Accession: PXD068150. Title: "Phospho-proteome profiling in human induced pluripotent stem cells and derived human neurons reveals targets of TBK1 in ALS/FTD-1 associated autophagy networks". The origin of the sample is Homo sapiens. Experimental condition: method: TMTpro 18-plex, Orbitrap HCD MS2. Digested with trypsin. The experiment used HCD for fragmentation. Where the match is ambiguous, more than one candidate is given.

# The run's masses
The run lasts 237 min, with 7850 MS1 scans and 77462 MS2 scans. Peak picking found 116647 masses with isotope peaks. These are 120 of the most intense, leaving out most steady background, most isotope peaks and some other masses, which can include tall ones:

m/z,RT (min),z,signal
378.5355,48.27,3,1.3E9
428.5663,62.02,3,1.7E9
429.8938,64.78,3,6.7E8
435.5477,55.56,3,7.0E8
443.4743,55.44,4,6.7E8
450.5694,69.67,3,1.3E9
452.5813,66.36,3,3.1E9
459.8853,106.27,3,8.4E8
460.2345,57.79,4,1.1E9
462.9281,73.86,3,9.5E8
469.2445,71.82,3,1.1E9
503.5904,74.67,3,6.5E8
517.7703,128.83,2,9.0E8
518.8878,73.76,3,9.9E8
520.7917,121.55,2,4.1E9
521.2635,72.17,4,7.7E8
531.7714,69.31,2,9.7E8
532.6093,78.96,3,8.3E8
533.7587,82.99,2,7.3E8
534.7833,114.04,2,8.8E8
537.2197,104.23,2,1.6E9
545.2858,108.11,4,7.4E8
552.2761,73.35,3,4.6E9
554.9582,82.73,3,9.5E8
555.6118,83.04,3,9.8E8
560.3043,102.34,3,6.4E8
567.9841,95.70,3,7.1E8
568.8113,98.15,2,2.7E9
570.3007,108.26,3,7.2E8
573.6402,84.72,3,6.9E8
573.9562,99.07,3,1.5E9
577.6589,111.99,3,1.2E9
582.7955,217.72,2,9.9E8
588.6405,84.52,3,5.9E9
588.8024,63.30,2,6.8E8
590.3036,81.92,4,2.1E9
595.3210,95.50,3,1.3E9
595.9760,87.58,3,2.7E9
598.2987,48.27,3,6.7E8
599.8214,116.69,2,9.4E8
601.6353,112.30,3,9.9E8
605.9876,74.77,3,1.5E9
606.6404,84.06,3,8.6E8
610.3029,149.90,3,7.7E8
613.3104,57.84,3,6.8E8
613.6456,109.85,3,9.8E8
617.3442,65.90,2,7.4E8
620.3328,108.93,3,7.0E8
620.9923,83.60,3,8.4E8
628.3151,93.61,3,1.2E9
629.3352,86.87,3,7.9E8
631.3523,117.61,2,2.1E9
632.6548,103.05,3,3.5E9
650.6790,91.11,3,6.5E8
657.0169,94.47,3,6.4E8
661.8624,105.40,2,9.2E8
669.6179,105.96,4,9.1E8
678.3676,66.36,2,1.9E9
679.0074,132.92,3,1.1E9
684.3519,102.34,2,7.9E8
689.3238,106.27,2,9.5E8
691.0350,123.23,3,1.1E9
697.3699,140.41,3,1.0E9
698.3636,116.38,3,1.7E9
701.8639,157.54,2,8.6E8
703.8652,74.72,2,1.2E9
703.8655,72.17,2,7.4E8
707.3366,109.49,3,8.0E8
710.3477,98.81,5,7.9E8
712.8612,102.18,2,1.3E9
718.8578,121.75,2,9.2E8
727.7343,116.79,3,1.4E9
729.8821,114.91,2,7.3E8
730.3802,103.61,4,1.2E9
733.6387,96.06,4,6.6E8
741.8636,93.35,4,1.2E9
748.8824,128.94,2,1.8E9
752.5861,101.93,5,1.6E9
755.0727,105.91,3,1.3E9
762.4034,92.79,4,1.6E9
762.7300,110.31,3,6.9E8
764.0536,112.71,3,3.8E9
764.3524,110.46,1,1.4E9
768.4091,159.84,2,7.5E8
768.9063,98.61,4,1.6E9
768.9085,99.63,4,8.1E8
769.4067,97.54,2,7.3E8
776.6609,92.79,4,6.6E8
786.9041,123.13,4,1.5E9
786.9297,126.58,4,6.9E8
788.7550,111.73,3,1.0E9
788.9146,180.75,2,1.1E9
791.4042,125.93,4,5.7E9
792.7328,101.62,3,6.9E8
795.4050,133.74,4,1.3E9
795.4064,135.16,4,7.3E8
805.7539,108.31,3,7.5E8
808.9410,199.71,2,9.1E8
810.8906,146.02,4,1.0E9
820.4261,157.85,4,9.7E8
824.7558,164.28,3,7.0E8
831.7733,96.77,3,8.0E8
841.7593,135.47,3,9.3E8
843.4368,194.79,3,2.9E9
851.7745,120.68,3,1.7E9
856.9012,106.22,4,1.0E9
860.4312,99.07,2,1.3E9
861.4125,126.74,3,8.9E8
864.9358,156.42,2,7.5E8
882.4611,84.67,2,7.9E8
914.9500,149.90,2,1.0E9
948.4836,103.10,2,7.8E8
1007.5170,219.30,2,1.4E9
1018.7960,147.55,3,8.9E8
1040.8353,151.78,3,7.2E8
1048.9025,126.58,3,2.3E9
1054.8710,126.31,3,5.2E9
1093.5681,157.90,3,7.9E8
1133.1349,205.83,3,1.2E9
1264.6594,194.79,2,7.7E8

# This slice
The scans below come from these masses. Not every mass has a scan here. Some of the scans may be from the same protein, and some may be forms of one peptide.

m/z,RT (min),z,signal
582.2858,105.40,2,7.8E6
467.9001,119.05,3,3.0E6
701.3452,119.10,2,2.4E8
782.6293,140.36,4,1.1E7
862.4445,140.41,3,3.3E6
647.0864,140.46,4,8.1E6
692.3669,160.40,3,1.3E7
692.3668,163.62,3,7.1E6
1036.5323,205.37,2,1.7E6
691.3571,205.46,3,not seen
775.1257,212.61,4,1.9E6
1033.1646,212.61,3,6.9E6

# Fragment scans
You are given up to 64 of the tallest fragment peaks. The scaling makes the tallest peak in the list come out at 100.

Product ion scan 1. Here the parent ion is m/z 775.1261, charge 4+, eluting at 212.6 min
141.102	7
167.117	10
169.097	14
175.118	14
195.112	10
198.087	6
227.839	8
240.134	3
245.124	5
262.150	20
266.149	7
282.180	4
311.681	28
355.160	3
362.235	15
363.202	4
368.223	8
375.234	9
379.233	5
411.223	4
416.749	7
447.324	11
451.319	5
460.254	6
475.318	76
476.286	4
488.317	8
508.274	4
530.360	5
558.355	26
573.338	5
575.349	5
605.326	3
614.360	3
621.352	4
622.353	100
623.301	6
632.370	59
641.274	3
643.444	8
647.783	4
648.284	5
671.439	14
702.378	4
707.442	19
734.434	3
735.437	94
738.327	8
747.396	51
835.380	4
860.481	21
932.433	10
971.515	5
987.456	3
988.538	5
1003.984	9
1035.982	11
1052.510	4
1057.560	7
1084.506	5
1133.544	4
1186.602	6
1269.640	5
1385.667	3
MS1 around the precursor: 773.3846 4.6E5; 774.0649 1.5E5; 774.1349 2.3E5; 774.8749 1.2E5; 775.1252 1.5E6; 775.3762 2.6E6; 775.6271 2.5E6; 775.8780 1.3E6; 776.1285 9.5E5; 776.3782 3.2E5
Peak identities: b3 622.353; b4 735.437; b2 475.318; y6 632.370; y7 747.396; b3-CH4SO 558.355; y8 860.481; y2 262.150; a4 707.442; b1 362.235; b4-CH4SO 671.439; y1 175.118; internal PA 169.097; a2 447.324; y19-H3PO4^2 1035.982; internal PP 195.112; internal PP-CO 167.117; y3 375.234; y4 488.317; y10-H3PO4 1057.560; internal PPA 266.149; internal PA-CO 141.102; internal PPALED 623.301; y11-H3PO4 1186.602; internal PPPPA 460.254; y9 988.538; y5 575.349; y2-NH3 245.124; y9-NH3 971.515; y20-H3PO4^2 1084.506; internal PPPPAL 573.338; internal PPAL 379.233; internal PALE 411.223; internal PPALE 508.274; internal PAL 282.180; internal PPPAL 476.286; internal PPPA 363.202; internal PALEDD 641.274; y18-H3PO4^2 987.456; y6-H2O 614.360; internal PPPALE 605.326
First choice: [+304.2071]-GLM[+15.9949]LPPPPALEDDM[+15.9949]ES[+79.9663]QLDGSLISR 0.99
From: Isoform Alpha of Nectin-2 (NECTIN2, Q92692-2)

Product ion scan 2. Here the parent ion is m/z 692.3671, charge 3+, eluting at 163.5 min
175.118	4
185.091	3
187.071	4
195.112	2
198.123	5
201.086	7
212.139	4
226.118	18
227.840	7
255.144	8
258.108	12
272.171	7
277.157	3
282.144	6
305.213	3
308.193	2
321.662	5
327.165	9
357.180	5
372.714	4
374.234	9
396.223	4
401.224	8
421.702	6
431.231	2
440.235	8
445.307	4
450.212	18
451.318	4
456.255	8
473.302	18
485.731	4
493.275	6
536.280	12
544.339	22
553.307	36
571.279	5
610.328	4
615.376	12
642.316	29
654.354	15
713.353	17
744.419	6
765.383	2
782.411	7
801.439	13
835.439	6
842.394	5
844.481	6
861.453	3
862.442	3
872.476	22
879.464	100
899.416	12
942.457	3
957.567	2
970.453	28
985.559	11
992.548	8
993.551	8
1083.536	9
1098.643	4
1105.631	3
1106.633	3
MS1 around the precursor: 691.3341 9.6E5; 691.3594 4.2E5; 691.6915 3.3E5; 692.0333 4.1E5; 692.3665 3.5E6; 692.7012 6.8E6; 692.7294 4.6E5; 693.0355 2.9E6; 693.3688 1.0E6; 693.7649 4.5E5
Peak identities: y8 879.464; y5 553.307; b3 642.316; b7 970.453; b3-H3PO4 544.339; b7-H3PO4 872.476; b2-H3PO4 473.302; internal PQ 226.118; b4 713.353; y6 654.354; b6-H3PO4 801.439; b4-H3PO4 615.376; y5-NH3 536.280; b6 899.416; internal AEG 258.108; b8-H3PO4 985.559; b8 1083.536; internal PQT 327.165; y2-NH3 255.144; y9 13C 993.551; y8^2 440.235; y9 992.548; y4 456.255; internal AE 201.086; y2 272.171; y7 782.411; b5-H3PO4 744.419; internal PPS 282.144; b2 571.279; b5 842.394; internal PQ-CO 198.123; b9-H3PO4 1098.643; internal EG 187.071; y1 175.118; tag ion 305.213; y5^2 277.157; y10 13C 1106.633; y8-H2O 861.453; y8-NH3 862.442; y10 1105.631; internal PS 185.091; a7 942.457; y7-NH3 765.383; internal PP 195.112; y8-H2O^2 431.231
First choice: [+304.2071]-S[+79.9663]VAAEGALLPQTPPSPR 0.99
From: Ras-specific guanine nucleotide-releasing factor RalGPS2 (RALGPS2, Q86X27)

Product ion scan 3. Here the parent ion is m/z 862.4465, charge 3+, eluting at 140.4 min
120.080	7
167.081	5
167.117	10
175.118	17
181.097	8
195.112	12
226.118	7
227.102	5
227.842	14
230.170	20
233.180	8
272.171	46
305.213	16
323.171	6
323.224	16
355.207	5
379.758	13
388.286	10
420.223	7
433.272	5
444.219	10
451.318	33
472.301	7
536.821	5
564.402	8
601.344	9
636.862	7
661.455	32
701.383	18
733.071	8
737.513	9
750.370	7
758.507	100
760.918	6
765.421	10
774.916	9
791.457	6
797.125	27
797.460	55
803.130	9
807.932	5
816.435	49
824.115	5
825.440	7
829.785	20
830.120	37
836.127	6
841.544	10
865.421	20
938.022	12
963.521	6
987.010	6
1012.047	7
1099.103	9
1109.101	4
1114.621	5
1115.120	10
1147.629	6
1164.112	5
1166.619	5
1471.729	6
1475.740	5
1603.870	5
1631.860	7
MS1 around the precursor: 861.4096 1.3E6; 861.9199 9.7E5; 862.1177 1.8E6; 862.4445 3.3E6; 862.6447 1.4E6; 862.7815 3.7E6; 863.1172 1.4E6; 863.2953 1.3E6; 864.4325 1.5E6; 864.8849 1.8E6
Peak identities: y4 758.507; p-H3PO4^3 13C 830.120; y1 451.318; y3 661.455; p-H3PO4^3 829.785; b9-H3PO4^2 865.421; b7-H3PO4^2 701.383; tag ion 305.213; y4^2 379.758; y5-H3PO4 841.544; b1 737.513; b8-H3PO4^2 774.916; b5-H3PO4^2 601.344; y2 564.402; b6-H3PO4^2 636.862; b3-H3PO4^2 472.301; b7^2 750.370; F immonium 120.080; b4-H3PO4^2 536.821
First choice: [+304.2071]-K[+304.2071]HS[+79.9663]EEAEFT[+79.9663]PPLK[+304.2071] 0.99
From: DNA-directed RNA polymerase I subunit RPA43 (POLR1F, Q3B726)

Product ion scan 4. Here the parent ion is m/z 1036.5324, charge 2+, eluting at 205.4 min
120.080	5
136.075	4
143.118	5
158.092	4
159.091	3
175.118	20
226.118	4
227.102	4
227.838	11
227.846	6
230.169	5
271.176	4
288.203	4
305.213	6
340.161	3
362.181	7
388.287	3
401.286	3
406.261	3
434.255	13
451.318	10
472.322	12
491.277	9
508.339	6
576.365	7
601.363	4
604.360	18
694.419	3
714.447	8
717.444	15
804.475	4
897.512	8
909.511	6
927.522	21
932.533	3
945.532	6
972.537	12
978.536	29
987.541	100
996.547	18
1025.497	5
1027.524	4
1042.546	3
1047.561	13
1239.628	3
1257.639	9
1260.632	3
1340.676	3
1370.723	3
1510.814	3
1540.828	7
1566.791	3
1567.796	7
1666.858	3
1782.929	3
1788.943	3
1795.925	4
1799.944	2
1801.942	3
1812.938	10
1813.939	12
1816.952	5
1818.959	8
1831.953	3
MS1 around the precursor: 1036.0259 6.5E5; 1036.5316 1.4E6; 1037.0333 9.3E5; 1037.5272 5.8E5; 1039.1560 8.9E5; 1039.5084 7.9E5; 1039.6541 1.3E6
Peak identities: p-H3PO4^2 987.541; y9-H3PO4 927.522; y1 175.118; b3 604.360; b4 717.444; b1 434.255; b7 1047.561; y4 472.322; b2 491.277; y12-H3PO4 1257.639; y6 714.447; y15-H3PO4 1540.828; a3 576.365; tag ion 305.213; y9 1025.497; y1-NH3 158.092; y5 601.363; y2-NH3 271.176; y2 288.203; p-H2O^2 1027.524; b5 804.475; b6 932.533; b10-H3PO4 1260.632; y13-H3PO4 1370.723; y3 401.286; y10-H3PO4 1042.546; a1 406.261
First choice: [+304.2071]-EGLISQDGSS[+79.9663]LEALLR 0.55; or [+304.2071]-EGLISQDGS[+79.9663]SLEALLR 0.40
Too few site-determining ions to place the modification firmly.
From: Zinc finger protein ubi-d4 (DPF2, Q92785)

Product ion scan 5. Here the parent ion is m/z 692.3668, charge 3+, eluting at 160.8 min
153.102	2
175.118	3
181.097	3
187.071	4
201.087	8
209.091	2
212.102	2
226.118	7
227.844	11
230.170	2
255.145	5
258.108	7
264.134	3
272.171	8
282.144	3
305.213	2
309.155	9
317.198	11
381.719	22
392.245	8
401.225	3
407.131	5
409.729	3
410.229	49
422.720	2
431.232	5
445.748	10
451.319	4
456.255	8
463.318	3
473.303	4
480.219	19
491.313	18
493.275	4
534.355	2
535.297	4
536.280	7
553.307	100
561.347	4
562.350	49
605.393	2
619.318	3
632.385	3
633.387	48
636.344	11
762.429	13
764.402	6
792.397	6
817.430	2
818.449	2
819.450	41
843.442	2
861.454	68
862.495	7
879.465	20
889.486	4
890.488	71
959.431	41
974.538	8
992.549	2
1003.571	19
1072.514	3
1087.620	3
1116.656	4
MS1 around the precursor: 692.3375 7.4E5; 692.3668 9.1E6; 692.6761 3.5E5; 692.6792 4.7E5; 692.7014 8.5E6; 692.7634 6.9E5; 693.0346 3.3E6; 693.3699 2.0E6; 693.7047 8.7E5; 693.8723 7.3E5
The same precursor as scan 2, but 3 min earlier. A modification may sit on another residue here, which would move the fragments between the two sites. Shared peaks include that scan's y1, y2, y4 and y5.
Peak identities: y5 553.307; b7 890.488; y8-H3PO4 861.454; b3 562.350; b4 633.387; y8 959.431; b6 819.450; b8 1003.571; y8^2 480.219; b2 491.313; b5 762.429; y6-H3PO4 636.344; b1 392.245; y4 456.255; y2 272.171; internal AE 201.087; y9-H3PO4 974.538; internal AEG 258.108; internal PQ 226.118; a7 862.495; y5-NH3 536.280; y7-H3PO4 764.402; y2-NH3 255.145; internal PQT[+79.9663] 407.131; y8-H3PO4^2 431.232; b9 1116.656; b2-H2O 473.303; internal EG 187.071; y5-H2O 535.297; internal PPS-H2O 264.134; y10-H3PO4 1087.620; y9 1072.514; internal PPS 282.144; y1 175.118; a2 463.318; a4 605.393; a3 534.355; tag ion 305.213
First choice: [+304.2071]-SVAAEGALLPQT[+79.9663]PPSPR 0.99
From: Ras-specific guanine nucleotide-releasing factor RalGPS2 (RALGPS2, Q86X27)

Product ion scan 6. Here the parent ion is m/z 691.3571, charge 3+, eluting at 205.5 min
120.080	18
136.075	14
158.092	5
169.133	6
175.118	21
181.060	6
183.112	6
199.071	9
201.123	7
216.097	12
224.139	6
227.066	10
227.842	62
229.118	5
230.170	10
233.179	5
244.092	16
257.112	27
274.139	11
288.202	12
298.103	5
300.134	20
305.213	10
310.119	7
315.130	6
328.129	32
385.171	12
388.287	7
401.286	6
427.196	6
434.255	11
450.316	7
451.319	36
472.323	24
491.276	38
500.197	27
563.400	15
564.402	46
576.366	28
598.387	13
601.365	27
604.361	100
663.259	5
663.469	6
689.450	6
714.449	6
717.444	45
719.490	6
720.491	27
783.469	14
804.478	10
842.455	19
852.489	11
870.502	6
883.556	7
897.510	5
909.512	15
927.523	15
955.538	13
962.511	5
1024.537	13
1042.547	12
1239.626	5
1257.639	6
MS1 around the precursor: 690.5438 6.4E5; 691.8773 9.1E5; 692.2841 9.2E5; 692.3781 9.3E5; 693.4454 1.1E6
Peak identities: b3 604.361; b4 717.444; b2 491.276; a3 576.366; y5 601.365; y4 472.323; y1 175.118; y9-H3PO4 927.523; y7-H3PO4 783.469; y2 288.202; y10-H3PO4 1042.547; b1 434.255; tag ion 305.213; b5 804.478; y12-H3PO4 1257.639; y6 714.449; y8-H3PO4 870.502; a4 689.450; y3 401.286; y1-NH3 158.092
First choice: [+304.2071]-EGLISQDGSS[+79.9663]LEALLR 0.90; or [+304.2071]-EGLISQDGS[+79.9663]SLEALLR 0.10
Too few site-determining ions to place the modification firmly.
From: Zinc finger protein ubi-d4 (DPF2, Q92785)

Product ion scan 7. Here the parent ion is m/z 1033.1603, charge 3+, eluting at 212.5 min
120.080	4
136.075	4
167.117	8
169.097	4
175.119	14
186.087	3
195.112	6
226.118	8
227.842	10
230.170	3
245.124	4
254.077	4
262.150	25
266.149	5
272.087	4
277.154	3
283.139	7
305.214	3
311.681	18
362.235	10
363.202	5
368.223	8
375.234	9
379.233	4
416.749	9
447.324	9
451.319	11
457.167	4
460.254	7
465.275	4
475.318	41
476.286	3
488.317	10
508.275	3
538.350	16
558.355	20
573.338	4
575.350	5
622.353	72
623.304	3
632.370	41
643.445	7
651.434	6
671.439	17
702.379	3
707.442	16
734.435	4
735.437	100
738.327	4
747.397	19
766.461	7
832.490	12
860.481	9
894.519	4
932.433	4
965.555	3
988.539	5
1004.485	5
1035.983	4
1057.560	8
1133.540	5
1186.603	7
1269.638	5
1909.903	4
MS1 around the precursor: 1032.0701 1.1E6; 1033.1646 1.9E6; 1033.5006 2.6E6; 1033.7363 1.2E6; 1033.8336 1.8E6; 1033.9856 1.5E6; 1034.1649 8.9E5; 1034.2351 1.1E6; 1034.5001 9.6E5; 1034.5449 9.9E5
Same neutral mass as scan 1, at another charge and at about the same time. Shared peaks include scan 1's y2, y3, y4, y5, y6, y7, y8 and y9.
Peak identities: b4 735.437; b3 622.353; y6 632.370; b2 475.318; y2 262.150; b3-CH4SO 558.355; y7 747.397; b4-CH4SO 671.439; a4 707.442; y1 175.119; b5 832.490; b1 362.235; y4 488.317; y3 375.234; y8 860.481; a2 447.324; y10-H3PO4 1057.560; internal PP-CO 167.117; internal PPPPA 460.254; y11-H3PO4 1186.603; internal PP 195.112; internal PPA 266.149; internal PPPA 363.202; y9 988.539; y5 575.350; y2-NH3 245.124; internal PPPPAL 573.338; internal PA 169.097; y19-H3PO4^2 1035.983; internal PPAL 379.233; internal PPALE 508.275; internal PPPAL 476.286; internal PPALED 623.304; tag ion 305.214
First choice: [+304.2071]-GLM[+15.9949]LPPPPALEDDM[+15.9949]ES[+79.9663]QLDGSLISR 0.99
From: Isoform Alpha of Nectin-2 (NECTIN2, Q92692-2)

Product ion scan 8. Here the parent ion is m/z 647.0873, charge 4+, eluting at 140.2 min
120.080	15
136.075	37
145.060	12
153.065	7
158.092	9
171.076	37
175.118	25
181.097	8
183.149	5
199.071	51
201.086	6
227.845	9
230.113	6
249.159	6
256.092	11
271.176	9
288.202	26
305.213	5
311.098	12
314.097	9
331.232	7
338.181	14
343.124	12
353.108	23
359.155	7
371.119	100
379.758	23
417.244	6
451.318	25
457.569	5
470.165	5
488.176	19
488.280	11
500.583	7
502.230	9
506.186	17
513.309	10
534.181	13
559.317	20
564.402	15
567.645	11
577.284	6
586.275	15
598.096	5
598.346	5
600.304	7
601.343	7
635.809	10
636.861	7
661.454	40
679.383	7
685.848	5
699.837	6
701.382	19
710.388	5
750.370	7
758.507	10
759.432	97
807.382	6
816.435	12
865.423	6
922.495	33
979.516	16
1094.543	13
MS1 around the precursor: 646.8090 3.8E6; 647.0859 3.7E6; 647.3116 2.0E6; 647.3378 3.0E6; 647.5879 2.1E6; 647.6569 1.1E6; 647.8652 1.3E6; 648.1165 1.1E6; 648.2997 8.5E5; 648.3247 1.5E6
The same neutral mass as scan 3, in a different charge state and at about the same time. Recurring here: scan 3's b7^2, y1, y2, y3, y4 and y4^2.
Peak identities: y3 661.454; y5-NH3 922.495; y1 451.318; y4^2 379.758; b7-H3PO4^2 701.382; y2 564.402; F immonium 120.080; y4 758.507; b6-H3PO4^2 636.861; b7^2 750.370; b7^3 500.583; b5-H3PO4^2 601.343; y3^2 331.232; b9-H3PO4^2 865.423; y11-H3PO4^2 807.382; b6^2 685.848; b6^3 457.569; tag ion 305.213
First choice: [+304.2071]-K[+304.2071]HS[+79.9663]EEAEFT[+79.9663]PPLK[+304.2071] 0.99
From: DNA-directed RNA polymerase I subunit RPA43 (POLR1F, Q3B726)

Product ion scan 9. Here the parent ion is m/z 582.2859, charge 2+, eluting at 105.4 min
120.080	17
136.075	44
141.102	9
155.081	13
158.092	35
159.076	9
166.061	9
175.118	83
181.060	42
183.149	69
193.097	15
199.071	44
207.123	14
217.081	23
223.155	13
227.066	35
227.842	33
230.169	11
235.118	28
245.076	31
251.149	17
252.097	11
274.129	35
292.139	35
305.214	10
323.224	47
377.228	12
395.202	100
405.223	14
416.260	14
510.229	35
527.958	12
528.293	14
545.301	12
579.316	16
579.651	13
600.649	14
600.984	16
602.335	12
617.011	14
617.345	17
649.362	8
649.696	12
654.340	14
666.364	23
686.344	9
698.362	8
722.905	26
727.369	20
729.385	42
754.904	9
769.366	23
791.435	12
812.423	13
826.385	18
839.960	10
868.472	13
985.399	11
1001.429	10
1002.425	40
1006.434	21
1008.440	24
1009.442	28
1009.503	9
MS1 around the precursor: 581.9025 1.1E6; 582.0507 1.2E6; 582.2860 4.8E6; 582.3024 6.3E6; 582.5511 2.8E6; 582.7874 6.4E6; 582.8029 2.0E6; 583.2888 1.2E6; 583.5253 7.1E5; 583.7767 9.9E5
Peak identities: y3 395.202; y1 175.118; Y immonium 136.075; y4 510.229; y1-NH3 158.092; b4 769.366; b5 826.385; F immonium 120.080; b3 654.340; tag ion 305.214
First choice: [+304.2071]-FSDDGYR 0.98
From: Frizzled-7 (FZD7, O75084)

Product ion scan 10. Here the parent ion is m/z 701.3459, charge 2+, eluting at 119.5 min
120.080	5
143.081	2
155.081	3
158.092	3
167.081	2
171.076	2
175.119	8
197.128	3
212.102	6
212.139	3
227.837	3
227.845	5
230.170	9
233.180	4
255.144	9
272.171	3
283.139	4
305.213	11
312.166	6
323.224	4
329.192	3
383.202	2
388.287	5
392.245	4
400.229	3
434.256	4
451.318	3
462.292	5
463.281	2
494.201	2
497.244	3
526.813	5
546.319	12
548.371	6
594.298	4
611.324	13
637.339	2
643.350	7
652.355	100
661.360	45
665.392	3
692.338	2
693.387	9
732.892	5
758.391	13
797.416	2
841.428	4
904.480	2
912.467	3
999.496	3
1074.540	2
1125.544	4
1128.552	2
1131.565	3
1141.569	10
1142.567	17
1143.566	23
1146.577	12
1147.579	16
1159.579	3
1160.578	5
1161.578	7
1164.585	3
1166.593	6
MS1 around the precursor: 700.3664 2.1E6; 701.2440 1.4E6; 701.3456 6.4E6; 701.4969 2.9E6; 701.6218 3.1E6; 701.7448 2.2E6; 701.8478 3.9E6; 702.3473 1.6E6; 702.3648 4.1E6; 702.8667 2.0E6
Peak identities: p-H3PO4^2 652.355; y7 758.391; y6 611.324; b3-H3PO4 546.319; tag ion 305.213; y2-NH3 255.144; b4-H3PO4 693.387; y1 175.119; internal PN 212.102; y3-NH3 312.166; F immonium 120.080; b1 392.245; y6-NH3 594.298; internal PNA 283.139; y8-H3PO4 841.428; y1-NH3 158.092; y2 272.171; y3 329.192; y4 400.229; y9-H3PO4 912.467; y5-NH3 497.244; internal GP 155.081; p-H2O^2 692.338; y4-NH3 383.202; b6-H3PO4 904.480; b2 463.281
First choice: [+304.2071]-SAT[+79.9663]FPNAGPR 0.99
From: Ras-specific guanine nucleotide-releasing factor RalGPS2 (RALGPS2, Q86X27)

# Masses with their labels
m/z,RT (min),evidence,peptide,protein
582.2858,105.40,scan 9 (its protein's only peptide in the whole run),[+304.2071]-FSDDGYR,FZD7 (rests on one peptide)
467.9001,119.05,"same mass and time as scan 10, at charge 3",[+304.2071]-SAT[+79.9663]FPNAGPR,RALGPS2
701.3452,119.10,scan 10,[+304.2071]-SAT[+79.9663]FPNAGPR,RALGPS2
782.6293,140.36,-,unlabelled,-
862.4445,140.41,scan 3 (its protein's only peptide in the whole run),[+304.2071]-K[+304.2071]HS[+79.9663]EEAEFT[+79.9663]PPLK[+304.2071],POLR1F (rests on one peptide)
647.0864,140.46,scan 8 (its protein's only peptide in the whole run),[+304.2071]-K[+304.2071]HS[+79.9663]EEAEFT[+79.9663]PPLK[+304.2071],POLR1F (rests on one peptide)
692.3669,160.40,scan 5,[+304.2071]-SVAAEGALLPQT[+79.9663]PPSPR,RALGPS2
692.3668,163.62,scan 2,[+304.2071]-S[+79.9663]VAAEGALLPQTPPSPR,RALGPS2
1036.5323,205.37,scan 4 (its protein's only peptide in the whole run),[+304.2071]-EGLISQDGSS[+79.9663]LEALLR (site uncertain),DPF2 (rests on one peptide)
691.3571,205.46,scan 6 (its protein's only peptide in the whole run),[+304.2071]-EGLISQDGSS[+79.9663]LEALLR (site uncertain),DPF2 (rests on one peptide)
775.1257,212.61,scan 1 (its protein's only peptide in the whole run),[+304.2071]-GLM[+15.9949]LPPPPALEDDM[+15.9949]ES[+79.9663]QLDGSLISR,NECTIN2 (rests on one peptide)
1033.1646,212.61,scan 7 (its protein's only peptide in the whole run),[+304.2071]-GLM[+15.9949]LPPPPALEDDM[+15.9949]ES[+79.9663]QLDGSLISR,NECTIN2 (rests on one peptide)

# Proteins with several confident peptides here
- Scans 2, 5 and 10: 2 peptides of Ras-specific guanine nucleotide-releasing factor RalGPS2 (RALGPS2, Q86X27). These scans cover residues 315-331 and 359-368 of its 583 residues.